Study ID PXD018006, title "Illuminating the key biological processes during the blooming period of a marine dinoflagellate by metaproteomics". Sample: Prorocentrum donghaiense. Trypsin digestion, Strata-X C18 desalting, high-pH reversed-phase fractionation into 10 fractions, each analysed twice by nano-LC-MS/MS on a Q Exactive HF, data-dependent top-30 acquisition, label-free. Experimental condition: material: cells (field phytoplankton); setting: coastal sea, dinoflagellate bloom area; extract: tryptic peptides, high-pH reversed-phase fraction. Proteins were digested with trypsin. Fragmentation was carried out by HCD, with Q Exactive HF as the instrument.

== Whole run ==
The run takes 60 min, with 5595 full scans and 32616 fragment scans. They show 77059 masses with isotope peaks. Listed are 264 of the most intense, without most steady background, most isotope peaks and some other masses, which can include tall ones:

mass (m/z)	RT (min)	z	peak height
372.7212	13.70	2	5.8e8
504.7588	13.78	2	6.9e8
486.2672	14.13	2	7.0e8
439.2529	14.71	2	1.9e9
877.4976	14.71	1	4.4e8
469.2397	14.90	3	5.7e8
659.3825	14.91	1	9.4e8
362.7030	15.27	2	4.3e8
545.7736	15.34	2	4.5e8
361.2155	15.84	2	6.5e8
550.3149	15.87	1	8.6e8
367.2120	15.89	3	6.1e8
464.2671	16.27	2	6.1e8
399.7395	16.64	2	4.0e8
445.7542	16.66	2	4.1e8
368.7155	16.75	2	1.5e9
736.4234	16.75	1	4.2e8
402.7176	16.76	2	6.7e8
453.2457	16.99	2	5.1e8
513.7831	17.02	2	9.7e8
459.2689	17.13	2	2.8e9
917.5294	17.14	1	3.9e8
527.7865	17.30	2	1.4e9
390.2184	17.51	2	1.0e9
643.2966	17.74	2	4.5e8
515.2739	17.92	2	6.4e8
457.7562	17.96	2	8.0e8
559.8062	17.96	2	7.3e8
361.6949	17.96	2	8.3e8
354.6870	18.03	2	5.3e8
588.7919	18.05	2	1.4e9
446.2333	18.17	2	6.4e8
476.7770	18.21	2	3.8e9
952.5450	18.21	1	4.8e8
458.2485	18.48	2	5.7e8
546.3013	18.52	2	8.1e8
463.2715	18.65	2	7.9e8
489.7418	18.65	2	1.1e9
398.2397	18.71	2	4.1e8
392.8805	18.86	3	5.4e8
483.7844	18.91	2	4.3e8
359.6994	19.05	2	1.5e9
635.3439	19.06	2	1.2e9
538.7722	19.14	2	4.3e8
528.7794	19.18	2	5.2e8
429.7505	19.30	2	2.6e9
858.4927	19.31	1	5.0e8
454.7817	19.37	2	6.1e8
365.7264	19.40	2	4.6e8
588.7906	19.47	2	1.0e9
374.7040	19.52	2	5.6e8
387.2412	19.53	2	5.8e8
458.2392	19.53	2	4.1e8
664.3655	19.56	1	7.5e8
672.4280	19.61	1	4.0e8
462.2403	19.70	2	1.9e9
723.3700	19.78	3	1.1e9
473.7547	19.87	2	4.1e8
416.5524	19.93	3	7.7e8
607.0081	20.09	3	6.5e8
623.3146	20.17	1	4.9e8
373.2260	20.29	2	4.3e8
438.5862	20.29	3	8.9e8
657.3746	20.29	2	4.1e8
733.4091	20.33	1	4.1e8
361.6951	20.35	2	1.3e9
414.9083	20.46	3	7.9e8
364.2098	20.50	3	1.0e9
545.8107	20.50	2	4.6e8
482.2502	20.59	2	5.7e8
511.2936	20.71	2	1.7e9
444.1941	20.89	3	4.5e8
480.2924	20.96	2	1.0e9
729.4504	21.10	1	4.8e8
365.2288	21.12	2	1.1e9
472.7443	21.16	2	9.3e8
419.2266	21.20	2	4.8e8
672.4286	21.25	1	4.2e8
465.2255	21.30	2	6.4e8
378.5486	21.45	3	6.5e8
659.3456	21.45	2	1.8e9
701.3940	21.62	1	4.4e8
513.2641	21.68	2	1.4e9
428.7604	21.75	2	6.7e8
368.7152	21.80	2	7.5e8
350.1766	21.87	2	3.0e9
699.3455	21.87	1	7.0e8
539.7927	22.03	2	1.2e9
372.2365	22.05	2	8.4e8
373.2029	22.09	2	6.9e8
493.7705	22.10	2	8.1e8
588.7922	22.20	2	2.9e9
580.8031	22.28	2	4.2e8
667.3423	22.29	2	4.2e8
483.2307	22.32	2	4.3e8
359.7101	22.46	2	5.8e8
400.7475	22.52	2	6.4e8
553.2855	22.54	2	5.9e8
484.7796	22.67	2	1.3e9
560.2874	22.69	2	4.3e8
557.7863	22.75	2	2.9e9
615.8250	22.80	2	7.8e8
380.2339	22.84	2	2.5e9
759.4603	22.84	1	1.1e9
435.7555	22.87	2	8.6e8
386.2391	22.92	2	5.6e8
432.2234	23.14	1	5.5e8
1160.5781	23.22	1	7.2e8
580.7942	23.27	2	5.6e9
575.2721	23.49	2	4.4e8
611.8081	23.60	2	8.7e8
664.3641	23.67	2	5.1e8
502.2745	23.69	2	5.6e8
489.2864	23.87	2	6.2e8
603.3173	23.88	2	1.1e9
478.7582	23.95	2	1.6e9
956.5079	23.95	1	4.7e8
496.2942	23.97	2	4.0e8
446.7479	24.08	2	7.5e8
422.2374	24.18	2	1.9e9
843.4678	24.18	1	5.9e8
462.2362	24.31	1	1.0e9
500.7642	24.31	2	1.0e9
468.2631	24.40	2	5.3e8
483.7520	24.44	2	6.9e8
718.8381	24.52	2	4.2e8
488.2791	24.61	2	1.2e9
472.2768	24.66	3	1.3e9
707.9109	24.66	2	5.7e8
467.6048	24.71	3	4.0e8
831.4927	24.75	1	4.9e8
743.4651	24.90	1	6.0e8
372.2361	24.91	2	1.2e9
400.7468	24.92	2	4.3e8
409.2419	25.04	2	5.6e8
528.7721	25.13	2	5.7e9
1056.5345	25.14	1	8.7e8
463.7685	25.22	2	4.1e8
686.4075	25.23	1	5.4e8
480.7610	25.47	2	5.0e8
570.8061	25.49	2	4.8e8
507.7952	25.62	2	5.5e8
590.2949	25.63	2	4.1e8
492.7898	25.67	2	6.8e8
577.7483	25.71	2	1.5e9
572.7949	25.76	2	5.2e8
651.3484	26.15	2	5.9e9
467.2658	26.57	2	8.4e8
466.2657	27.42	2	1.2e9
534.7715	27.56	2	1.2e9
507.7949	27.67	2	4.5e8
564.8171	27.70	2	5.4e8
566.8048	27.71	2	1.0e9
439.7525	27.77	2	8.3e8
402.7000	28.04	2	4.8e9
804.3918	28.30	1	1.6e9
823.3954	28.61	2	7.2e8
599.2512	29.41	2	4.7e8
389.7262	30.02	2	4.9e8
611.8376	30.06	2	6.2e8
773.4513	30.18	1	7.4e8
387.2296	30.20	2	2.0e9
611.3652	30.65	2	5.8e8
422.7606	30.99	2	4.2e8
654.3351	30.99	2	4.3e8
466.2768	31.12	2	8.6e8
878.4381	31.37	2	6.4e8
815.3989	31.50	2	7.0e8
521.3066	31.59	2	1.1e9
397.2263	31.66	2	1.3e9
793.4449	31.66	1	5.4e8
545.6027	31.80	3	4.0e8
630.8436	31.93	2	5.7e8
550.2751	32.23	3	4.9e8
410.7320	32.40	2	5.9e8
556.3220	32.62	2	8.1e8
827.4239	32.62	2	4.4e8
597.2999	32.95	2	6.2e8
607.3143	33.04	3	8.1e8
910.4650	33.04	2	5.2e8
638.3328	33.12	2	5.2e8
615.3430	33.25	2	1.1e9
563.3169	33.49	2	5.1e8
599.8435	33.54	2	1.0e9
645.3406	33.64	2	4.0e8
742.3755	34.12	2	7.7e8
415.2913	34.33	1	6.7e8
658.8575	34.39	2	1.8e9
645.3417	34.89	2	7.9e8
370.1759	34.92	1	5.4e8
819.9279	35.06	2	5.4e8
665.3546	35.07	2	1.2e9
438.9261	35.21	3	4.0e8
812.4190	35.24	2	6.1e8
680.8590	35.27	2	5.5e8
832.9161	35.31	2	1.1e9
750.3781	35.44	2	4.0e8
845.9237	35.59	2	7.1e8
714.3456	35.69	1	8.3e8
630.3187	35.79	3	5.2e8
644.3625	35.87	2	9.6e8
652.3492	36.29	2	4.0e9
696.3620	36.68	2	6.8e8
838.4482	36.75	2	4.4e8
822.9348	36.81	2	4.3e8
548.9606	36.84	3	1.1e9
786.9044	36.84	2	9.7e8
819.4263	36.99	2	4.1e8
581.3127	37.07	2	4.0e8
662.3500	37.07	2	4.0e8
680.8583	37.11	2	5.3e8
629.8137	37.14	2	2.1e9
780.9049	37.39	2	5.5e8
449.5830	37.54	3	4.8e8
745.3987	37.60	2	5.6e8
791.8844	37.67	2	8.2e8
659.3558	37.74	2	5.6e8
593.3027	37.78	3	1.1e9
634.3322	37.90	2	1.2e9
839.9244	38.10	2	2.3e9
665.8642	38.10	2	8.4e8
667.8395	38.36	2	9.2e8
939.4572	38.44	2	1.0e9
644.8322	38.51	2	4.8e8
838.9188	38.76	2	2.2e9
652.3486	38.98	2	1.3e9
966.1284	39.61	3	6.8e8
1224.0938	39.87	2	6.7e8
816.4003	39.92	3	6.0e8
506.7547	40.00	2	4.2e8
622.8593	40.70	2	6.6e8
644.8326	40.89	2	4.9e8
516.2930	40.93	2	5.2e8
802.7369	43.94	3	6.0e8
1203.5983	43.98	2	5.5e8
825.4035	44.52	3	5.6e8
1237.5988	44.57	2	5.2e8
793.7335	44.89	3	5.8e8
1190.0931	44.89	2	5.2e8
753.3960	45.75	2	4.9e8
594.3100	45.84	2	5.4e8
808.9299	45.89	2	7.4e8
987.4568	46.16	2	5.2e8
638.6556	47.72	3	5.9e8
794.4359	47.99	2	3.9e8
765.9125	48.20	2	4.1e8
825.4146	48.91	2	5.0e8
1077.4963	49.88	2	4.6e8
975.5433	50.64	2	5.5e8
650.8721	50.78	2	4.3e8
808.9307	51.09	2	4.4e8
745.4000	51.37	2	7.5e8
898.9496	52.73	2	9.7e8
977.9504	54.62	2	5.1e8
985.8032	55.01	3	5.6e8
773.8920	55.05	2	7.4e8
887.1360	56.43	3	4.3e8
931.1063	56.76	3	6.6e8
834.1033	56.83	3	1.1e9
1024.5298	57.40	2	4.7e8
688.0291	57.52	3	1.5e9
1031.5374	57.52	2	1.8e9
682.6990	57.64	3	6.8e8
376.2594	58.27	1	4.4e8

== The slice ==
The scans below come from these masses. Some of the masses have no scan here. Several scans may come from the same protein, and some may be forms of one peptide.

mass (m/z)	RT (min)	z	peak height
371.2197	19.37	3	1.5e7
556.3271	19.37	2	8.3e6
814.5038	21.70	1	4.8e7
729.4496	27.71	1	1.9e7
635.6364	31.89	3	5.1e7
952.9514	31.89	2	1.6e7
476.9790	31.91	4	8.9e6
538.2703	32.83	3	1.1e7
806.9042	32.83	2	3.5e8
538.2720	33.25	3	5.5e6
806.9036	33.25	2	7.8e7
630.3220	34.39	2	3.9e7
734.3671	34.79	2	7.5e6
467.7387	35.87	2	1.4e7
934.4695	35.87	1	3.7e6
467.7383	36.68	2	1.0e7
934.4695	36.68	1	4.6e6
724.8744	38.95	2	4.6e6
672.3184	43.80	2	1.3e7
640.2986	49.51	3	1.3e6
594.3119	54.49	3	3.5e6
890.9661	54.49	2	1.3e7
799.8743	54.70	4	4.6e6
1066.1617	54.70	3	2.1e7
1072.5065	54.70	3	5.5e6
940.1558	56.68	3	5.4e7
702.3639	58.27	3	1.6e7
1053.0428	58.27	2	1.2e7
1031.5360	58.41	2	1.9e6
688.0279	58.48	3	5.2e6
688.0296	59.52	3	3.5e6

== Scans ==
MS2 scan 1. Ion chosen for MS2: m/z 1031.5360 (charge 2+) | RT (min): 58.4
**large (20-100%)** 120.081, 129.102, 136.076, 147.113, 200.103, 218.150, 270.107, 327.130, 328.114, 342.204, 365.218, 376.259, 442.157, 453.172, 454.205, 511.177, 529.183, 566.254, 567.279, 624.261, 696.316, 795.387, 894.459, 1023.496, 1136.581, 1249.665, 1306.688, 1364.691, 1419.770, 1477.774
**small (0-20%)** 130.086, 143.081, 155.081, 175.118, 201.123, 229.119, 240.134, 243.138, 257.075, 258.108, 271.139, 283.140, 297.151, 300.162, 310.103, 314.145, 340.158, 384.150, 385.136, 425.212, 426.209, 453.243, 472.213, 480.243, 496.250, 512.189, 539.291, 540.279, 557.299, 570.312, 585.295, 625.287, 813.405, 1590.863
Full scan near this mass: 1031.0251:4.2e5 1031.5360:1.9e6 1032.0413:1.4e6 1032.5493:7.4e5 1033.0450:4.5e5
ID: AAGAGGSIIDILEVVESDFAK
Conf.: 99%
From: Uncharacterized protein (PCOR1329_LOCUS402, A0ABN9PB28, Prorocentrum cordatum)
Matched peaks: 147.113 [y1], 218.150 [y2], 365.218 [y3], 480.243 [y4], 567.279 [y5], 696.316 [y6], 795.387 [y7], 894.459 [y8], 1023.496 [y9], 1136.581 [y10], 1249.665 [y11], 1364.691 [y12], 1477.774 [y13], 1590.863 [y14], 143.081 [b2], 200.103 [b3], 271.139 [b4], 472.213 [b7], 585.295 [b8], 813.405 [b10], 129.102 [y1-H2O], 130.086 [y1-NH3], 201.123 [y2-NH3], 454.205 [b7-H2O], 557.299 [a8], 229.119 [internal ID], 342.204 [internal IID], 120.081 [imm(F)]

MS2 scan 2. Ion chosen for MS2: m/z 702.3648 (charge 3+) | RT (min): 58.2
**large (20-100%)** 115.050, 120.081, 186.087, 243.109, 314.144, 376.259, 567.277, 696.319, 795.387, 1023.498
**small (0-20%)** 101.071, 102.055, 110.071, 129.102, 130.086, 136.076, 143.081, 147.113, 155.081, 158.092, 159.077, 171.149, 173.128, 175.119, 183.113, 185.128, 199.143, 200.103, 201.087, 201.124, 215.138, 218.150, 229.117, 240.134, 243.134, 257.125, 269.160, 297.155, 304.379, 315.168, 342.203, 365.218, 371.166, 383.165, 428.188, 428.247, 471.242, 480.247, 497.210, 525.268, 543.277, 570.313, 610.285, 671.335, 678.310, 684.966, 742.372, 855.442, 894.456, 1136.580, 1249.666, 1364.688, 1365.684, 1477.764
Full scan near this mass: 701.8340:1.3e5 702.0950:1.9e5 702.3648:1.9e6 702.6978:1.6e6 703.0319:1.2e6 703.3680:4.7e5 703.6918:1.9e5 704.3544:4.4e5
Against scan 1, the neutral mass is about 43.02 Da heavier. The peaks in common include scan 1's y6, y7, y8, y9, y10, y11, y12 and y13.
ID: [Carbamyl]-AAGAGGSIIDILEVVESDFAK
Conf.: 90%
From: Uncharacterized protein (PCOR1329_LOCUS402, A0ABN9PB28, Prorocentrum cordatum)
Matched peaks: 147.113 [y1], 218.150 [y2], 365.218 [y3], 183.113 [y3^2], 480.247 [y4], 567.277 [y5], 696.319 [y6], 795.387 [y7], 894.456 [y8], 1023.498 [y9], 1136.580 [y10], 1249.666 [y11], 1364.688 [y12], 1477.764 [y13], 115.050 [b1], 186.087 [b2], 243.109 [b3], 314.144 [b4], 371.166 [b5], 428.188 [b6], 129.102 [y1-H2O], 130.086 [y1-NH3], 201.124 [y2-NH3], 678.310 [y6-H2O], 497.210 [b7-H2O], 158.092 [a2], 171.149 [internal VV-CO], 199.143 [internal VV], 200.103 [internal AGA], 215.138 [internal LE-CO], 229.117 [internal ID], 243.134 [internal LE], 257.125 [internal AGAG], 315.168 [internal GGSI], 342.203 [internal IID], 471.242 [internal DILE], 102.055 [imm(E)], 120.081 [imm(F)], 1365.684 [y12 isotope]

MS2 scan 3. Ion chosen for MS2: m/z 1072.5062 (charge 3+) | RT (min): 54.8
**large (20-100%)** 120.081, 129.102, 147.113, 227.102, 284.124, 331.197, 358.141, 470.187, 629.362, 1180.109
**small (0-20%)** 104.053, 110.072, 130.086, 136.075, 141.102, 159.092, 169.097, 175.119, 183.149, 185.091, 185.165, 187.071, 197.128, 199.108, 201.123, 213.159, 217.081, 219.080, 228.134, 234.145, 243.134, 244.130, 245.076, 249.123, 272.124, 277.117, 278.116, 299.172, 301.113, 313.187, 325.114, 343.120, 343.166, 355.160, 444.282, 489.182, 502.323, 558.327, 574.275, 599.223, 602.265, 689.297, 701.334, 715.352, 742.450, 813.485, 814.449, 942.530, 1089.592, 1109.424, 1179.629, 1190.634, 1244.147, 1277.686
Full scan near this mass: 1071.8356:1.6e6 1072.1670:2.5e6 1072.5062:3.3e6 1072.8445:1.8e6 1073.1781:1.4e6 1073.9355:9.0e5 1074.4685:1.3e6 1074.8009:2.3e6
ID: LVPEMMLSSM[Oxidation]SDPADADESTFEALANLPSK picked at isotope +3
Conf.: 70%
Next best: LVPEMMLSSMSDP[Oxidation]ADADESTFEALANLPSK picked at isotope +3 - 5%; LVPEMM[Oxidation]LSSMSDPADADESTFEALANLPSK picked at isotope +3 - 5%
Positional isomers that this scan does not fully resolve.
From: UspA domain-containing protein (PCOR1329_LOCUS29984, A0ABN9SIZ3, Prorocentrum cordatum)
Matched peaks under the best match: 147.113 [y1], 234.145 [y2], 331.197 [y3], 444.282 [y4], 558.327 [y5], 629.362 [y6], 742.450 [y7], 813.485 [y8], 942.530 [y9], 1089.592 [y10], 1190.634 [y11], 1277.686 [y12], 213.159 [b2], 701.334 [b6], 129.102 [y1-H2O], 130.086 [y1-NH3], 313.187 [y3-H2O], 185.165 [a2], 141.102 [internal PA-CO], 169.097 [internal PA], 185.091 [internal PS], 187.071 [internal AD], 197.128 [internal VP], 199.108 [internal PE-CO], 201.123 [internal LS], 217.081 [internal ES], 227.102 [internal PE], 228.134 [internal NL], 245.076 [internal DE], 249.123 [internal TF], 277.117 [internal FE], 284.124 [internal DPA], 299.172 [internal LAN], 355.160 [internal PADA], 358.141 [internal PEM], 470.187 [internal PADAD], 489.182 [internal PEMM], 602.265 [internal PEMML], 689.297 [internal PEMMLS], 104.053 [imm(M)], 120.081 [imm(F)]

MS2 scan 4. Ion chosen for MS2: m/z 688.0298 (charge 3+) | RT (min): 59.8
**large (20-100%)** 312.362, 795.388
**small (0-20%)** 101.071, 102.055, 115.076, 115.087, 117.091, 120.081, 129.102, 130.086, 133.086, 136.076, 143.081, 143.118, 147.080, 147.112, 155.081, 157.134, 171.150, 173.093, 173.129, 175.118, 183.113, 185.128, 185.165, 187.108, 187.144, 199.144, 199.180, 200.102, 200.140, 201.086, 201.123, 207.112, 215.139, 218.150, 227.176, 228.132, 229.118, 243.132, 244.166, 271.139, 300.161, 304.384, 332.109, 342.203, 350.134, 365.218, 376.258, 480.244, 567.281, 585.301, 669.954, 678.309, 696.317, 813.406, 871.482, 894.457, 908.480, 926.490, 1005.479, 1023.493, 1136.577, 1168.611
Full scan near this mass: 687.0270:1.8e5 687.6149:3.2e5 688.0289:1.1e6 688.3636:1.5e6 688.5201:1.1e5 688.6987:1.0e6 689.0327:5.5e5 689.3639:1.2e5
The same neutral mass as scan 1, in a different charge state. Shared peaks include scan 1's y3, y4, y5, y6, y7, y8, y9 and y10.
ID: AAGAGGSIIDILEVVESDFAK
Conf.: 99%
From: Uncharacterized protein (PCOR1329_LOCUS402, A0ABN9PB28, Prorocentrum cordatum)
Matched peaks: 147.112 [y1], 218.150 [y2], 365.218 [y3], 183.113 [y3^2], 480.244 [y4], 567.281 [y5], 696.317 [y6], 795.388 [y7], 894.457 [y8], 1023.493 [y9], 1136.577 [y10], 143.081 [b2], 200.102 [b3], 271.139 [b4], 585.301 [b8], 813.406 [b10], 926.490 [b11], 1168.611 [b13], 129.102 [y1-H2O], 130.086 [y1-NH3], 200.140 [y2-H2O], 201.123 [y2-NH3], 678.309 [y6-H2O], 1005.479 [y9-H2O], 908.480 [b11-H2O], 115.087 [a2], 171.150 [internal VV-CO], 199.144 [internal VV], 199.180 [internal II-CO], 215.139 [internal LE-CO], 227.176 [internal II], 229.118 [internal ID], 243.132 [internal LE], 332.109 [internal ESD], 342.203 [internal IID], 350.134 [internal SDF], 102.055 [imm(E)], 120.081 [imm(F)]

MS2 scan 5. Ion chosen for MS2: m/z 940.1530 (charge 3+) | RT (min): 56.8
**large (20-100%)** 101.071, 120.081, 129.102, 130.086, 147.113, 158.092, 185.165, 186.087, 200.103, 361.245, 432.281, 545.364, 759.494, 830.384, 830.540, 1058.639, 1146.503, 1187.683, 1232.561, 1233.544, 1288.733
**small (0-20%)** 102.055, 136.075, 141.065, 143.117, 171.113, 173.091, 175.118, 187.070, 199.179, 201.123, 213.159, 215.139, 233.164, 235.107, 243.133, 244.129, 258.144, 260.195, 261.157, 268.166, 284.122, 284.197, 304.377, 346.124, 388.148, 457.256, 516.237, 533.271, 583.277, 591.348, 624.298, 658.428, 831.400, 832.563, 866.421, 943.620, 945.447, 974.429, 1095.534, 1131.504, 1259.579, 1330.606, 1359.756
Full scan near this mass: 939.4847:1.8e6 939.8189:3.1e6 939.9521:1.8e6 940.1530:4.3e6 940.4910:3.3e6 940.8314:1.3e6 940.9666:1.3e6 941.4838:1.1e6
ID: TTNSIDKTDNGIAQATEDIATLIATIK
Conf.: 90%
From: Uncharacterized protein (PCOR1329_LOCUS63165, A0ABN9W5L5, Prorocentrum cordatum)
Matched peaks: 147.113 [y1], 260.195 [y2], 361.245 [y3], 432.281 [y4], 545.364 [y5], 759.494 [y7], 830.540 [y8], 943.620 [y9], 1058.639 [y10], 1187.683 [y11], 1288.733 [y12], 1359.756 [y13], 129.102 [y1-H2O], 130.086 [y1-NH3], 346.124 [internal TED], 388.148 [internal TDNG], 101.071 [imm(Q)], 102.055 [imm(E)]

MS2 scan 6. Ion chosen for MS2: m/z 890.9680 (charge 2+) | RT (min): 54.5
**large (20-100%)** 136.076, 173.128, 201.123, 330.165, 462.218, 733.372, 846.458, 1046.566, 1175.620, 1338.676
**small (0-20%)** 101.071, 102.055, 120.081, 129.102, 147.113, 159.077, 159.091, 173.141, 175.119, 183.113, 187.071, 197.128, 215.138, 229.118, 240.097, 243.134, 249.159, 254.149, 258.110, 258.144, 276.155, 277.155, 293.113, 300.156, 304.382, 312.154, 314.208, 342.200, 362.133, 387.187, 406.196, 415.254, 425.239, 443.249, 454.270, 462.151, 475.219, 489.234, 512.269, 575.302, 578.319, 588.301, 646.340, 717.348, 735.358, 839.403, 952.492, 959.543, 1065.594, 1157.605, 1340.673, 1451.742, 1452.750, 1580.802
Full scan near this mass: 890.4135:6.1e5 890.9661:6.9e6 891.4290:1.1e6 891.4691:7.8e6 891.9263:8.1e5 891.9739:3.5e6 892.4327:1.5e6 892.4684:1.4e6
ID: TVELYESLLSALGEEK
Conf.: 99%
From: GrpE protein homolog (PCOR1329_LOCUS52618, A0ABN9UXX8, Prorocentrum cordatum)
Matched peaks: 147.113 [y1], 276.155 [y2], 462.218 [y4], 575.302 [y5], 646.340 [y6], 733.372 [y7], 846.458 [y8], 959.543 [y9], 1046.566 [y10], 1175.620 [y11], 1338.676 [y12], 1580.802 [y14], 201.123 [b2], 330.165 [b3], 443.249 [b4], 735.358 [b6], 129.102 [y1-H2O], 258.144 [y2-H2O], 387.187 [y3-H2O], 1157.605 [y11-H2O], 183.113 [b2-H2O], 312.154 [b3-H2O], 425.239 [b4-H2O], 717.348 [b6-H2O], 173.128 [a2], 415.254 [a4], 159.077 [internal SA], 187.071 [internal GE], 215.138 [internal EL-CO], 229.118 [internal VE], 243.134 [internal EL], 249.159 [internal LY-CO], 277.155 [internal LY], 293.113 [internal YE], 300.156 [internal LGE], 314.208 [internal SLL], 342.200 [internal VEL], 406.196 [internal ELY], 102.055 [imm(E)], 136.076 [imm(Y)]

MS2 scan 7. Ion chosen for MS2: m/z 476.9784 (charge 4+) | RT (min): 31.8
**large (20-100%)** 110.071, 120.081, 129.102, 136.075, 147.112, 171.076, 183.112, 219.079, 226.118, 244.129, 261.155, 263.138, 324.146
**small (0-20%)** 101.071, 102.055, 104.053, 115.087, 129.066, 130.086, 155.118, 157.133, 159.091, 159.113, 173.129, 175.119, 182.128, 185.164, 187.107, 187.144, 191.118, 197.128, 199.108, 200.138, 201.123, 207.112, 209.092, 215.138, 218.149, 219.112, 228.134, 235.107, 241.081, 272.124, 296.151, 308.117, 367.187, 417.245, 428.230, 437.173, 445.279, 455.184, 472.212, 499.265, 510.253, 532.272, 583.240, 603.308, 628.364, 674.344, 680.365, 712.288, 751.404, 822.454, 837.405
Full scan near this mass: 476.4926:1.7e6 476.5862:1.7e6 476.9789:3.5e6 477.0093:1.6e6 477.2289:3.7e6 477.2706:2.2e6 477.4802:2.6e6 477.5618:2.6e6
ID: HWMQEIDKYAADGVNK
Conf.: 99%
From: Ras-related protein Rab-1A (PCOR1329_LOCUS84119, A0ABN9YAM9, Prorocentrum cordatum)
Matched peaks: 147.112 [y1], 261.155 [y2], 417.245 [y4], 532.272 [y5], 603.308 [y6], 674.344 [y7], 837.405 [y8], 324.146 [b2], 455.184 [b3], 583.240 [b4], 712.288 [b5], 129.102 [y1-H2O], 130.086 [y1-NH3], 244.129 [y2-NH3], 437.173 [b3-H2O], 296.151 [a2], 272.124 [internal DGV], 101.071 [imm(Q)], 102.055 [imm(E)], 104.053 [imm(M)], 110.071 [imm(H)], 136.075 [imm(Y)], 159.091 [imm(W)]

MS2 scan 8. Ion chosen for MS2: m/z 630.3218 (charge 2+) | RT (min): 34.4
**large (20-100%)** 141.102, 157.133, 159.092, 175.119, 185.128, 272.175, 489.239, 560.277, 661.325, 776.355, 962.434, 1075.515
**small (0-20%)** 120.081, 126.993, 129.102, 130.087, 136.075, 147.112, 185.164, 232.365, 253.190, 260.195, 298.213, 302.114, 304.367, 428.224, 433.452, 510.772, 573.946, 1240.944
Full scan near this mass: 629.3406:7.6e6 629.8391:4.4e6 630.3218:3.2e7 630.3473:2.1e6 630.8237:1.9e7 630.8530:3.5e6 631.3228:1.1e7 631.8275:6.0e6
ID: LALWDTAGQER
Conf.: 99%
From: a variant or close relative of Ras-related protein Rab-1A (PCOR1329_LOCUS84119, A0ABN9YAM9, Prorocentrum cordatum)
Matched peaks: 175.119 [y1], 489.239 [y4], 560.277 [y5], 661.325 [y6], 776.355 [y7], 962.434 [y8], 1075.515 [y9], 185.128 [b2], 298.213 [b3], 157.133 [a2], 302.114 [internal WD], 159.092 [imm(W)]

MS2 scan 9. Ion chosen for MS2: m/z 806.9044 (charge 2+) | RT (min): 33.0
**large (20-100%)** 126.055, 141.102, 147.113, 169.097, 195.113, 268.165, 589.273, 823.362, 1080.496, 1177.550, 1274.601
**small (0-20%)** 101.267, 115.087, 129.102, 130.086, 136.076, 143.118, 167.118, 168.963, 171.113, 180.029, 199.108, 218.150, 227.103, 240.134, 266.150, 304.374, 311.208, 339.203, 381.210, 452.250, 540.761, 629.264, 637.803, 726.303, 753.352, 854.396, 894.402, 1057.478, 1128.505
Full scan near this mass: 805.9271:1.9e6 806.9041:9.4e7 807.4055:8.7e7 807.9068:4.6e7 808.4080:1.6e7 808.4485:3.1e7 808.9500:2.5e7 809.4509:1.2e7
ID: VAPAPPPETWDAYAK
Conf.: 99%
From: Uncharacterized protein (PCOR1329_LOCUS63165, A0ABN9W5L5, Prorocentrum cordatum)
Matched peaks: 147.113 [y1], 218.150 [y2], 381.210 [y3], 452.250 [y4], 753.352 [y6], 854.396 [y7], 1080.496 [y9], 1177.550 [y10], 589.273 [y10^2], 1274.601 [y11], 637.803 [y11^2], 171.113 [b2], 268.165 [b3], 339.203 [b4], 129.102 [y1-H2O], 130.086 [y1-NH3], 143.118 [a2], 311.208 [a4], 141.102 [internal AP-CO], 167.118 [internal PP-CO], 169.097 [internal AP], 195.113 [internal PP], 199.108 [internal PE-CO], 227.103 [internal PE], 240.134 [internal APA], 266.150 [internal PAP], 726.303 [internal PPETWD], 136.076 [imm(Y)]

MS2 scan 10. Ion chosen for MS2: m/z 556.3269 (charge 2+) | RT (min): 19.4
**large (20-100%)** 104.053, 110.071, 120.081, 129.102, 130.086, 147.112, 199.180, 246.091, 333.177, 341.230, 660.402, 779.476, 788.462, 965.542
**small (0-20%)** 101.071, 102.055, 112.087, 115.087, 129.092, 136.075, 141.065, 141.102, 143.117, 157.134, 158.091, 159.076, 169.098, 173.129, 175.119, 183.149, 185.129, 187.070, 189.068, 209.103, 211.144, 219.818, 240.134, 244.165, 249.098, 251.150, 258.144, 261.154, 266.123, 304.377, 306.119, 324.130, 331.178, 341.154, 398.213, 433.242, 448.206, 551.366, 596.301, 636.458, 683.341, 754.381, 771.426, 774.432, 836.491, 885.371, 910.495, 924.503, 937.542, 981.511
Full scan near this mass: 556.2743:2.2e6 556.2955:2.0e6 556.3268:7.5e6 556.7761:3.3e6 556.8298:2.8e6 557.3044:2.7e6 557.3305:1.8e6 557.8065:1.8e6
ID: IARPLIDGEK
Conf.: 95%
From: Uncharacterized protein (PCOR1329_LOCUS83895, A0ABN9YFF7, Prorocentrum cordatum)
Matched peaks: 147.112 [y1], 333.177 [y3], 448.206 [y4], 771.426 [y7], 185.129 [b2], 341.230 [b3], 551.366 [b5], 779.476 [b7], 836.491 [b8], 965.542 [b9], 129.102 [y1-H2O], 130.086 [y1-NH3], 258.144 [y2-H2O], 910.495 [y8-NH3], 157.134 [a2], 937.542 [a9], 102.055 [imm(E)], 112.087 [imm(R-NH3)]

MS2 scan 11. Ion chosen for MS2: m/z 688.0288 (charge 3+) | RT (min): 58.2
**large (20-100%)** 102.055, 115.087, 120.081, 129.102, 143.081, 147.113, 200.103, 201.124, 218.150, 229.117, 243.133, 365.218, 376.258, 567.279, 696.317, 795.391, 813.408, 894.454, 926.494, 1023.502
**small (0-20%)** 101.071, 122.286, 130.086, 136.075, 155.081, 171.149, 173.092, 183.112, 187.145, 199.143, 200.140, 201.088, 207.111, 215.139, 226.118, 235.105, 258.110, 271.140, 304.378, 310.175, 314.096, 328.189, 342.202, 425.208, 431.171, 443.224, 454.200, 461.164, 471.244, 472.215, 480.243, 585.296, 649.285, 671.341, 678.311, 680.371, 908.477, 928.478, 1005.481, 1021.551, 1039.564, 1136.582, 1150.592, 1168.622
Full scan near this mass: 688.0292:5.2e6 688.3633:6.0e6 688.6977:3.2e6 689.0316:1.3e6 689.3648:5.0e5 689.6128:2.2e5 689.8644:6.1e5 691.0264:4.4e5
Same precursor as scan 4, but 2 min earlier. The peaks in common include scan 4's y3^2, y4, y5, y6, y7, y8, y9 and y10.
ID: AAGAGGSIIDILEVVESDFAK
Conf.: 99%
From: Uncharacterized protein (PCOR1329_LOCUS402, A0ABN9PB28, Prorocentrum cordatum)
Matched peaks: 147.113 [y1], 218.150 [y2], 365.218 [y3], 183.112 [y3^2], 480.243 [y4], 567.279 [y5], 696.317 [y6], 795.391 [y7], 894.454 [y8], 1023.502 [y9], 1136.582 [y10], 143.081 [b2], 200.103 [b3], 271.140 [b4], 472.215 [b7], 585.296 [b8], 813.408 [b10], 926.494 [b11], 1168.622 [b13], 129.102 [y1-H2O], 130.086 [y1-NH3], 200.140 [y2-H2O], 201.124 [y2-NH3], 678.311 [y6-H2O], 1005.481 [y9-H2O], 454.200 [b7-H2O], 680.371 [b9-H2O], 908.477 [b11-H2O], 115.087 [a2], 171.149 [internal VV-CO], 199.143 [internal VV], 215.139 [internal LE-CO], 229.117 [internal ID], 243.133 [internal LE], 310.175 [internal EVV-H2O], 328.189 [internal EVV], 342.202 [internal IID], 471.244 [internal DILE], 102.055 [imm(E)], 120.081 [imm(F)]

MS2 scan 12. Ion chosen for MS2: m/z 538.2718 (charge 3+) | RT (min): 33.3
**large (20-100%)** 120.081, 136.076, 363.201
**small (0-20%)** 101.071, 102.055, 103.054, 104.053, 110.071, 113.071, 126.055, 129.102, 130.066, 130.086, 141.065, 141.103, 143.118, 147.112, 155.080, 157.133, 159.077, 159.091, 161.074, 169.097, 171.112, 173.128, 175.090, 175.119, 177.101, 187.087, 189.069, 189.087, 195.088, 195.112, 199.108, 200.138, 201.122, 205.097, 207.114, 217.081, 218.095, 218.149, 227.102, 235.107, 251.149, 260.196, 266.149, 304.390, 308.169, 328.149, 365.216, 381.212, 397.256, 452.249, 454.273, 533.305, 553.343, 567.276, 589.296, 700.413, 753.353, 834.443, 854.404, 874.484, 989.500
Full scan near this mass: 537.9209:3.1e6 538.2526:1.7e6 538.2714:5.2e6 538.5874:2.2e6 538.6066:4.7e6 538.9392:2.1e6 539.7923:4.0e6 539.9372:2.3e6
Same neutral mass as scan 9, at another charge and at about the same time. The peaks in common include scan 9's b2, y1, y2, y3, y4, y6 and y7.
ID: VAPAPPPETWDAYAK
Conf.: 99%
From: Uncharacterized protein (PCOR1329_LOCUS63165, A0ABN9W5L5, Prorocentrum cordatum)
Matched peaks: 147.112 [y1], 218.149 [y2], 381.212 [y3], 452.249 [y4], 567.276 [y5], 753.353 [y6], 854.404 [y7], 171.112 [b2], 533.305 [b6], 129.102 [y1-H2O], 130.086 [y1-NH3], 200.138 [y2-H2O], 201.122 [y2-NH3], 363.201 [y3-H2O], 143.118 [a2], 266.149 [internal PAP], 328.149 [internal PET], 589.296 [internal PAPPPE], 102.055 [imm(E)], 136.076 [imm(Y)], 159.091 [imm(W)]

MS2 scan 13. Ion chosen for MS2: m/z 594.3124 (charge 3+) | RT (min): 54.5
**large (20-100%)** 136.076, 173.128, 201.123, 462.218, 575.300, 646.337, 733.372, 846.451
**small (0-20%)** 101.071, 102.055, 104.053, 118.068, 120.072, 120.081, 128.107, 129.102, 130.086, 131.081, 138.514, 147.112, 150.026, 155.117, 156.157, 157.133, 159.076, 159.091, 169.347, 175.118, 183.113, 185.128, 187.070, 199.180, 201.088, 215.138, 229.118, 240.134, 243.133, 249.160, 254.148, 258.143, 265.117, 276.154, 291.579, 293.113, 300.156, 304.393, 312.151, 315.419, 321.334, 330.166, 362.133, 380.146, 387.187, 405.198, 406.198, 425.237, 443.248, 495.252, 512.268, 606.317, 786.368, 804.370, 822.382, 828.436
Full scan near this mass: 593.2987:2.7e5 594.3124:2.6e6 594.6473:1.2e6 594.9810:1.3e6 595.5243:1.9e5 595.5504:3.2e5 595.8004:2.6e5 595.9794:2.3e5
Same neutral mass as scan 6, at another charge and at about the same time. Recurring here: that scan's b4, y1, y2, y4, y5, y6, y7 and y8.
ID: TVELYESLLSALGEEK
Conf.: 99%
From: GrpE protein homolog (PCOR1329_LOCUS52618, A0ABN9UXX8, Prorocentrum cordatum)
Matched peaks: 147.112 [y1], 276.154 [y2], 405.198 [y3], 462.218 [y4], 575.300 [y5], 646.337 [y6], 733.372 [y7], 846.451 [y8], 201.123 [b2], 330.166 [b3], 443.248 [b4], 606.317 [b5], 822.382 [b7], 129.102 [y1-H2O], 130.086 [y1-NH3], 258.143 [y2-H2O], 387.187 [y3-H2O], 828.436 [y8-H2O], 183.113 [b2-H2O], 312.151 [b3-H2O], 425.237 [b4-H2O], 804.370 [b7-H2O], 173.128 [a2], 131.081 [internal SA-CO], 157.133 [internal AL-CO], 159.076 [internal SA], 185.128 [internal AL], 187.070 [internal GE], 215.138 [internal EL-CO], 229.118 [internal VE], 243.133 [internal EL], 265.117 [internal YE-CO], 293.113 [internal YE], 300.156 [internal LGE], 362.133 [internal YES-H2O], 380.146 [internal YES], 406.198 [internal ELY], 102.055 [imm(E)], 136.076 [imm(Y)]

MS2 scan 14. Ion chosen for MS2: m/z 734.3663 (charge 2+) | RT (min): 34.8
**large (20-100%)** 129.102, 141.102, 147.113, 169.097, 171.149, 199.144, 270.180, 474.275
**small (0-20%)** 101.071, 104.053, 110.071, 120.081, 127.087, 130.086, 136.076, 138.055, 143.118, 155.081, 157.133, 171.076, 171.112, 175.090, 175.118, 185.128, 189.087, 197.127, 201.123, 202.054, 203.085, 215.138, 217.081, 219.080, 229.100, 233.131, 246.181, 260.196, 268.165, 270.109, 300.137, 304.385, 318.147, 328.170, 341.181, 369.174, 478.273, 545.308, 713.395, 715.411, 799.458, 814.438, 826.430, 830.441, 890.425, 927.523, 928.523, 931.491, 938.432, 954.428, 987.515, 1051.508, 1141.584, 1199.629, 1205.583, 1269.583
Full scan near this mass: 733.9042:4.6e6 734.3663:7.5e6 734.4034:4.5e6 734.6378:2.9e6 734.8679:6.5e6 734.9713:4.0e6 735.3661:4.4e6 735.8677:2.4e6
ID: VVAM[Oxidation]IDDMVAM[Oxidation]LK
Conf.: 65%
Next best: VVAM[Oxidation]IDDM[Oxidation]VAMLK - 20%; VVAMIDDM[Oxidation]VAM[Oxidation]LK - 10%
Positional isomers that this scan does not fully resolve.
From: Uncharacterized protein (PCOR1329_LOCUS63165, A0ABN9W5L5, Prorocentrum cordatum)
Matched peaks under the best match: 147.113 [y1], 260.196 [y2], 478.273 [y4], 938.432 [y8], 1051.508 [y9], 1269.583 [y11], 199.144 [b2], 270.180 [b3], 129.102 [y1-H2O], 130.086 [y1-NH3], 987.515 [y9-CH4SO], 1205.583 [y11-CH4SO], 171.149 [a2], 318.147 [internal VAM[Oxidation]], 104.053 [imm(M)]

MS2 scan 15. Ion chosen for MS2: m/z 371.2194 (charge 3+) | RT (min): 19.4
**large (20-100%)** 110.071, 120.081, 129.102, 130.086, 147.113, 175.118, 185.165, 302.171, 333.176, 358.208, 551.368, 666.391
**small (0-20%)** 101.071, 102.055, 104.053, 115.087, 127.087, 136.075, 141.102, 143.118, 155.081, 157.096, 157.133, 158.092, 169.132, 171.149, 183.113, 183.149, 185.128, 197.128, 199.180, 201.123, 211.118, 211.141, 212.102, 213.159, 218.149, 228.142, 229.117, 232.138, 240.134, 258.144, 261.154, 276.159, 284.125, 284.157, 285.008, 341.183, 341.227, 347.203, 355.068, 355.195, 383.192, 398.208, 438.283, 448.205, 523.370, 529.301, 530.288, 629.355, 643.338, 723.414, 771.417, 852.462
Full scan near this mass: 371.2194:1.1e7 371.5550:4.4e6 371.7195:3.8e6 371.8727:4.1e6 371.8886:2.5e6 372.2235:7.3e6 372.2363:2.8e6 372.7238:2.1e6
The same neutral mass as scan 10, at another charge and at about the same time. The peaks in common include scan 10's b2, b3, b5, y1, y3, y4 and y7.
ID: IARPLIDGEK
Conf.: 98%
From: Uncharacterized protein (PCOR1329_LOCUS83895, A0ABN9YFF7, Prorocentrum cordatum)
Matched peaks: 147.113 [y1], 276.159 [y2], 333.176 [y3], 448.205 [y4], 771.417 [y7], 185.128 [b2], 341.227 [b3], 438.283 [b4], 551.368 [b5], 129.102 [y1-H2O], 130.086 [y1-NH3], 258.144 [y2-H2O], 157.133 [a2], 523.370 [a5], 102.055 [imm(E)]

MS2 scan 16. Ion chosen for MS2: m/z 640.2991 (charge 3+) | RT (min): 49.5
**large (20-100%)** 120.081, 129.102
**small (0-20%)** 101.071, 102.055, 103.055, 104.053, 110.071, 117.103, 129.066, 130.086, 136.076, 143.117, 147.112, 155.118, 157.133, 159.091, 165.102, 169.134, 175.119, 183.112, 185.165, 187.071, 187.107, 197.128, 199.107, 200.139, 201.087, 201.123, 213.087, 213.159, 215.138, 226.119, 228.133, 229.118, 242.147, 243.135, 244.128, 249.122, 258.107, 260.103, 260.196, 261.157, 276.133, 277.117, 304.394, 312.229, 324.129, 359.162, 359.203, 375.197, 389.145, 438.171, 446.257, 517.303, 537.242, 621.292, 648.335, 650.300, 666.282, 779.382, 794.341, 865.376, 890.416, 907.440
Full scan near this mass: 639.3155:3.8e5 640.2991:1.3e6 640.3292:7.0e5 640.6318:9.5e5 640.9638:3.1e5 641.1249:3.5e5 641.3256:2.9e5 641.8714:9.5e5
ID: N[Deamidated]AHNVEQAFQMMAGEIK
Conf.: 98%
From: Ras-related protein Rab-1A (PCOR1329_LOCUS84119, A0ABN9YAM9, Prorocentrum cordatum)
Matched peaks: 147.112 [y1], 260.196 [y2], 446.257 [y4], 648.335 [y6], 779.382 [y7], 907.440 [y8], 187.071 [b2], 324.129 [b3], 438.171 [b4], 537.242 [b5], 666.282 [b6], 794.341 [b7], 865.376 [b8], 129.102 [y1-H2O], 130.086 [y1-NH3], 890.416 [y8-NH3], 129.066 [internal AG], 201.123 [internal VE-CO], 215.138 [internal EI-CO], 229.118 [internal VE], 243.135 [internal EI], 258.107 [internal EQ], 260.103 [internal QM], 276.133 [internal FQ], 389.145 [internal MAGE], 101.071 [imm(Q)], 102.055 [imm(E)], 104.053 [imm(M)], 110.071 [imm(H)], 120.081 [imm(F)]

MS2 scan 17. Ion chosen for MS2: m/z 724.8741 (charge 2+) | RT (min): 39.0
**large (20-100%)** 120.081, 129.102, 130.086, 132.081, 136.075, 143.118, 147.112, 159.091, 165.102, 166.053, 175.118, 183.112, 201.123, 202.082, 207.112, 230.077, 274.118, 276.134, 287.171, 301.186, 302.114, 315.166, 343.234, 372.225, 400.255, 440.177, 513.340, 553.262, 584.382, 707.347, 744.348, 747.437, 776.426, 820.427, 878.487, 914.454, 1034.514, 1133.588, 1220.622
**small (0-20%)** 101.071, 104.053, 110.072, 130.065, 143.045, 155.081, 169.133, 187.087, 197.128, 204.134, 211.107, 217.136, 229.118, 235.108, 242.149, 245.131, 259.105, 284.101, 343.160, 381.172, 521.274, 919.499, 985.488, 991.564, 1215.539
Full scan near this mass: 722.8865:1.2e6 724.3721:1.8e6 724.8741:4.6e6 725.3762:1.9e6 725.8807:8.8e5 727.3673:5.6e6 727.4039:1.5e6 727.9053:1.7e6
ID: EVDNLMYAIGPVK
Conf.: 99%
From: Uncharacterized protein (PCOR1329_LOCUS83085, A0ABN9YA23, Prorocentrum cordatum)
Matched peaks: 147.112 [y1], 343.234 [y3], 400.255 [y4], 513.340 [y5], 584.382 [y6], 747.437 [y7], 878.487 [y8], 991.564 [y9], 1220.622 [y11], 229.118 [b2], 129.102 [y1-H2O], 130.086 [y1-NH3], 211.107 [b2-H2O], 440.177 [b4-H2O], 553.262 [b5-H2O], 201.123 [a2], 242.149 [internal AIG], 343.160 [internal DNL], 104.053 [imm(M)], 136.075 [imm(Y)]

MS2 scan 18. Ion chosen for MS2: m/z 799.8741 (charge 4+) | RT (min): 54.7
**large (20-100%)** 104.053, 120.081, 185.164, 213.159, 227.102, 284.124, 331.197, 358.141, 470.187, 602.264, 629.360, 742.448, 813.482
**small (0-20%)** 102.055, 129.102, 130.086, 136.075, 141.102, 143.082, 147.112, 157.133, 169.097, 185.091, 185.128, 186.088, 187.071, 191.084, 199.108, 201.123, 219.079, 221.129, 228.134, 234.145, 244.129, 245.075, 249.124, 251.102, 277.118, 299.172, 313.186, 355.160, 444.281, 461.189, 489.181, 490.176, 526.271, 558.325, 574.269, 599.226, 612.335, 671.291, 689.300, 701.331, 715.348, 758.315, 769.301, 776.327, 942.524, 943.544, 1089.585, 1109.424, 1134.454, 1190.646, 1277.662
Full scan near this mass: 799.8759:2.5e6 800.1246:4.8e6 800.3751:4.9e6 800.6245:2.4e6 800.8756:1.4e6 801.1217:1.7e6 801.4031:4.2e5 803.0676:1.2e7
ID: LVPEMMLSSMSDPADADESTFEALANLPSK
Conf.: 90%
From: UspA domain-containing protein (PCOR1329_LOCUS29984, A0ABN9SIZ3, Prorocentrum cordatum)
Matched peaks: 147.112 [y1], 234.145 [y2], 331.197 [y3], 444.281 [y4], 558.325 [y5], 629.360 [y6], 742.448 [y7], 813.482 [y8], 942.524 [y9], 1089.585 [y10], 1190.646 [y11], 1277.662 [y12], 213.159 [b2], 701.331 [b6], 129.102 [y1-H2O], 130.086 [y1-NH3], 313.186 [y3-H2O], 612.335 [y6-NH3], 185.164 [a2], 141.102 [internal PA-CO], 157.133 [internal AL-CO], 169.097 [internal PA], 185.091 [internal PS], 185.128 [internal AL], 186.088 [internal AN], 187.071 [internal AD], 191.084 [internal SM-CO], 199.108 [internal PE-CO], 201.123 [internal LS], 219.079 [internal SM], 221.129 [internal TF-CO], 227.102 [internal PE], 228.134 [internal NL], 245.075 [internal DE], 249.124 [internal TF], 277.118 [internal FE], 284.124 [internal DPA], 299.172 [internal LAN], 355.160 [internal PADA], 358.141 [internal PEM], 470.187 [internal PADAD], 489.181 [internal PEMM], 599.226 [internal PADADE], 602.264 [internal PEMML], 689.300 [internal PEMMLS], 102.055 [imm(E)], 104.053 [imm(M)], 120.081 [imm(F)]

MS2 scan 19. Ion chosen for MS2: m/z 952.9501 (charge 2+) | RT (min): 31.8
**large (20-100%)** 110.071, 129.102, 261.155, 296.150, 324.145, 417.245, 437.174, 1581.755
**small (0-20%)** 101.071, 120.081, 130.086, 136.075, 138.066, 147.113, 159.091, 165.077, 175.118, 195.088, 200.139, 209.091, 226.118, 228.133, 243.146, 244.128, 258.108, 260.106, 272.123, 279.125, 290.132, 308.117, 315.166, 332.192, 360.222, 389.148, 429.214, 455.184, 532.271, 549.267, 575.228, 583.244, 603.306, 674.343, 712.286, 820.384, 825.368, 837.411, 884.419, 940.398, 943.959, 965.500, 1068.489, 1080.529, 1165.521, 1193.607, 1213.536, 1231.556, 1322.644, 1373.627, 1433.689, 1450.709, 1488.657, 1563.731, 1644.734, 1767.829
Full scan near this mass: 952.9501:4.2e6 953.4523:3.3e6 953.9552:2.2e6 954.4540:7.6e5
Same neutral mass as scan 7, at another charge and at about the same time. The peaks in common include scan 7's b5, y1, y2, y4, y5, y6, y7 and y8.
ID: HWMQEIDKYAADGVNK
Conf.: 99%
From: Ras-related protein Rab-1A (PCOR1329_LOCUS84119, A0ABN9YAM9, Prorocentrum cordatum)
Matched peaks: 147.113 [y1], 261.155 [y2], 360.222 [y3], 417.245 [y4], 532.271 [y5], 603.306 [y6], 674.343 [y7], 837.411 [y8], 965.500 [y9], 1080.529 [y10], 1193.607 [y11], 1322.644 [y12], 1450.709 [y13], 1581.755 [y14], 1767.829 [y15], 884.419 [y15^2], 324.145 [b2], 455.184 [b3], 583.244 [b4], 712.286 [b5], 825.368 [b6], 940.398 [b7], 1068.489 [b8], 1231.556 [b9], 1373.627 [b11], 1488.657 [b12], 1644.734 [b14], 129.102 [y1-H2O], 130.086 [y1-NH3], 243.146 [y2-H2O], 244.128 [y2-NH3], 820.384 [y8-NH3], 1433.689 [y13-NH3], 1563.731 [y14-H2O], 437.174 [b3-H2O], 1213.536 [b9-H2O], 296.150 [a2], 258.108 [internal QE], 260.106 [internal MQ], 272.123 [internal DGV], 389.148 [internal MQE], 575.228 [internal WMQE], 101.071 [imm(Q)], 110.071 [imm(H)], 136.075 [imm(Y)], 159.091 [imm(W)]

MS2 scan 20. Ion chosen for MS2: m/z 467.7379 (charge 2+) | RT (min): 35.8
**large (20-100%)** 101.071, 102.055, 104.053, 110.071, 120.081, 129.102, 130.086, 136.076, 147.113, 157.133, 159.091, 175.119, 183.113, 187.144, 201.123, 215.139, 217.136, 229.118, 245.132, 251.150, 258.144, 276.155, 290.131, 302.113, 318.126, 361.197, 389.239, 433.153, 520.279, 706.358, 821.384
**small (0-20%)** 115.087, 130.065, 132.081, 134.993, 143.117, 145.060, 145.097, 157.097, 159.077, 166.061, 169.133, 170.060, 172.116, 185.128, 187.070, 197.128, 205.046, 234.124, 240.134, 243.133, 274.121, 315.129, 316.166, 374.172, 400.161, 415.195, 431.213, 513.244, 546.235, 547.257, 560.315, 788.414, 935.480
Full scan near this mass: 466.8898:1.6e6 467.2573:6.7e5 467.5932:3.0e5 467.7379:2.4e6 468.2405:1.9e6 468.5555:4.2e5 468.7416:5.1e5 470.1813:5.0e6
ID: LDWMLEK
Conf.: 99%
From: Uncharacterized protein (PCOR1329_LOCUS83085, A0ABN9YA23, Prorocentrum cordatum)
Matched peaks: 147.113 [y1], 276.155 [y2], 389.239 [y3], 520.279 [y4], 706.358 [y5], 821.384 [y6], 229.118 [b2], 415.195 [b3], 546.235 [b4], 129.102 [y1-H2O], 130.086 [y1-NH3], 258.144 [y2-H2O], 201.123 [a2], 374.172 [internal MLE], 431.213 [internal WML], 433.153 [internal DWM], 102.055 [imm(E)], 104.053 [imm(M)], 159.091 [imm(W)]

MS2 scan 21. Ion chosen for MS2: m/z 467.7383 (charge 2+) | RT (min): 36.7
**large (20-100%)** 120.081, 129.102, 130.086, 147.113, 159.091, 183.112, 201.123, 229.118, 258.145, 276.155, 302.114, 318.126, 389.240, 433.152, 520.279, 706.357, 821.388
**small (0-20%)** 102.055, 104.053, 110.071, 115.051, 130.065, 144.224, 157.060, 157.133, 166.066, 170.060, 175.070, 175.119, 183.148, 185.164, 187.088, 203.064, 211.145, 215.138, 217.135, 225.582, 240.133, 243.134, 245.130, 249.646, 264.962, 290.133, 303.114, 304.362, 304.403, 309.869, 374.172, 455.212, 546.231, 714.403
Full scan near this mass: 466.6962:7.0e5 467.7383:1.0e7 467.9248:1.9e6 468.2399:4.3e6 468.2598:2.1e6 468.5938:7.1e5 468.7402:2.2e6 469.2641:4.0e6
Same precursor as scan 20. The peaks in common include that scan's b2, b4, y1, y2, y3, y4, y5 and y6.
ID: LDWMLEK
Conf.: 99%
From: Uncharacterized protein (PCOR1329_LOCUS83085, A0ABN9YA23, Prorocentrum cordatum)
Matched peaks: 147.113 [y1], 276.155 [y2], 389.240 [y3], 520.279 [y4], 706.357 [y5], 821.388 [y6], 229.118 [b2], 546.231 [b4], 129.102 [y1-H2O], 130.086 [y1-NH3], 258.145 [y2-H2O], 201.123 [a2], 215.138 [internal LE-CO], 217.135 [internal ML-CO], 243.134 [internal LE], 245.130 [internal ML], 290.133 [internal WM-CO], 302.114 [internal DW], 318.126 [internal WM], 374.172 [internal MLE], 433.152 [internal DWM], 102.055 [imm(E)], 104.053 [imm(M)], 159.091 [imm(W)]

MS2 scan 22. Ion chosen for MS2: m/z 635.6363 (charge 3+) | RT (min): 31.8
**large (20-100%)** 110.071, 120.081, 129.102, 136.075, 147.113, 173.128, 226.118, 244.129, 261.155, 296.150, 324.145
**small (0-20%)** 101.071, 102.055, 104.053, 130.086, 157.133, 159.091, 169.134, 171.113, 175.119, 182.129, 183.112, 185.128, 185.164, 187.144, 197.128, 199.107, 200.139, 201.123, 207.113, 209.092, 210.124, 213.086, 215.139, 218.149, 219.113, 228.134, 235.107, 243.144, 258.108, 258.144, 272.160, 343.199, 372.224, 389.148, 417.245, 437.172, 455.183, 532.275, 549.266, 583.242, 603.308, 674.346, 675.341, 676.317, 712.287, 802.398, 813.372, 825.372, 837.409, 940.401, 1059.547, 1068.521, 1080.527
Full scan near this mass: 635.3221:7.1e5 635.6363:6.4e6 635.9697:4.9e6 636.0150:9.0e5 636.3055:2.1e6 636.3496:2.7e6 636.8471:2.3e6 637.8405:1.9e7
The same neutral mass as scan 19, at another charge and at about the same time. The peaks in common include that scan's y1, y2, y4, y5, y6, y7, y8 and y10.
ID: HWMQEIDKYAADGVNK
Conf.: 99%
From: Ras-related protein Rab-1A (PCOR1329_LOCUS84119, A0ABN9YAM9, Prorocentrum cordatum)
Matched peaks: 147.113 [y1], 261.155 [y2], 417.245 [y4], 532.275 [y5], 603.308 [y6], 674.346 [y7], 837.409 [y8], 1080.527 [y10], 324.145 [b2], 455.183 [b3], 583.242 [b4], 712.287 [b5], 825.372 [b6], 940.401 [b7], 129.102 [y1-H2O], 130.086 [y1-NH3], 243.144 [y2-H2O], 244.129 [y2-NH3], 343.199 [y3-NH3], 437.172 [b3-H2O], 296.150 [a2], 207.113 [internal YA-CO], 235.107 [internal YA], 258.108 [internal QE], 389.148 [internal MQE], 101.071 [imm(Q)], 102.055 [imm(E)], 104.053 [imm(M)], 110.071 [imm(H)], 136.075 [imm(Y)], 159.091 [imm(W)]

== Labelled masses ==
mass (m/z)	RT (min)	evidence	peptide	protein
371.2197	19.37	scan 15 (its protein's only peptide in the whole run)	IARPLIDGEK	Uncharacterized protein (A0ABN9YFF7) (rests on one peptide)
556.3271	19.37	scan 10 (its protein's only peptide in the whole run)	IARPLIDGEK	Uncharacterized protein (A0ABN9YFF7) (rests on one peptide)
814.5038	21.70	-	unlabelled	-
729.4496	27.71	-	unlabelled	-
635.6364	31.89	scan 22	HWMQEIDKYAADGVNK	Ras-related protein Rab-1A (A0ABN9YAM9)
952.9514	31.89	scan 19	HWMQEIDKYAADGVNK	Ras-related protein Rab-1A (A0ABN9YAM9)
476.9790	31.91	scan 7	HWMQEIDKYAADGVNK	Ras-related protein Rab-1A (A0ABN9YAM9)
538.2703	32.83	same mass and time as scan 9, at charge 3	VAPAPPPETWDAYAK	Uncharacterized protein (A0ABN9W5L5)
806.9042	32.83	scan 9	VAPAPPPETWDAYAK	Uncharacterized protein (A0ABN9W5L5)
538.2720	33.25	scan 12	VAPAPPPETWDAYAK	Uncharacterized protein (A0ABN9W5L5)
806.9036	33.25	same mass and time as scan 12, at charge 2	VAPAPPPETWDAYAK	Uncharacterized protein (A0ABN9W5L5)
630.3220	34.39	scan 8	LALWDTAGQER	a variant or close relative of Ras-related protein Rab-1A (A0ABN9YAM9)
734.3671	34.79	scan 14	VVAM[Oxidation]IDDMVAM[Oxidation]LK (site uncertain)	Uncharacterized protein (A0ABN9W5L5)
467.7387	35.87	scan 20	LDWMLEK	Uncharacterized protein (A0ABN9YA23)
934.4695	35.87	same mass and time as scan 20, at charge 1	LDWMLEK	Uncharacterized protein (A0ABN9YA23)
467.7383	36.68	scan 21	LDWMLEK	Uncharacterized protein (A0ABN9YA23)
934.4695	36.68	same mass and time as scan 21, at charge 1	LDWMLEK	Uncharacterized protein (A0ABN9YA23)
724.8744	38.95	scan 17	EVDNLMYAIGPVK	Uncharacterized protein (A0ABN9YA23)
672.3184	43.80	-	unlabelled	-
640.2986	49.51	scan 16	N[Deamidated]AHNVEQAFQMMAGEIK	Ras-related protein Rab-1A (A0ABN9YAM9)
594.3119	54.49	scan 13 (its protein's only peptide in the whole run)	TVELYESLLSALGEEK	GrpE protein homolog (A0ABN9UXX8) (rests on one peptide)
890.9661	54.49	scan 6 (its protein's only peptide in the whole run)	TVELYESLLSALGEEK	GrpE protein homolog (A0ABN9UXX8) (rests on one peptide)
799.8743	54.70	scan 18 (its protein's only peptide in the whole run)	LVPEMMLSSMSDPADADESTFEALANLPSK	UspA domain-containing protein (A0ABN9SIZ3) (rests on one peptide)
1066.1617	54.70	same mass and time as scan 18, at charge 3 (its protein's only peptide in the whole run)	LVPEMMLSSMSDPADADESTFEALANLPSK	UspA domain-containing protein (A0ABN9SIZ3) (rests on one peptide)
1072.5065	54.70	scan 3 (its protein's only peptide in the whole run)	LVPEMMLSSM[Oxidation]SDPADADESTFEALANLPSK picked at isotope +3 (site uncertain)	UspA domain-containing protein (A0ABN9SIZ3) (rests on one peptide)
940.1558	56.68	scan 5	TTNSIDKTDNGIAQATEDIATLIATIK	Uncharacterized protein (A0ABN9W5L5)
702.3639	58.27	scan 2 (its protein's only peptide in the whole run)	[Carbamyl]-AAGAGGSIIDILEVVESDFAK	Uncharacterized protein (A0ABN9PB28) (rests on one peptide)
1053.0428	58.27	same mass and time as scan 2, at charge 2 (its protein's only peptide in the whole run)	[Carbamyl]-AAGAGGSIIDILEVVESDFAK	Uncharacterized protein (A0ABN9PB28) (rests on one peptide)
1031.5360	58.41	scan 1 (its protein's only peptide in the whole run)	AAGAGGSIIDILEVVESDFAK	Uncharacterized protein (A0ABN9PB28) (rests on one peptide)
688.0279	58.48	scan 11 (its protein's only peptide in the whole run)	AAGAGGSIIDILEVVESDFAK	Uncharacterized protein (A0ABN9PB28) (rests on one peptide)
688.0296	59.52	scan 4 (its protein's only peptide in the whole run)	AAGAGGSIIDILEVVESDFAK	Uncharacterized protein (A0ABN9PB28) (rests on one peptide)

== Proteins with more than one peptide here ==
- Scans 5, 9, 12 and 14: 3 peptides of Uncharacterized protein (PCOR1329_LOCUS63165, A0ABN9W5L5, Prorocentrum cordatum). These scans cover residues 105-117, 151-177 and 280-294 of its 439 residues.
- Scans 7, 8, 16, 19 and 22: 3 peptides of Ras-related protein Rab-1A (PCOR1329_LOCUS84119, A0ABN9YAM9, Prorocentrum cordatum) or of its close relatives.
- Scans 17, 20 and 21: 2 peptides of Uncharacterized protein (PCOR1329_LOCUS83085, A0ABN9YA23, Prorocentrum cordatum). These scans cover residues 563-569 and 614-626 of its 774 residues.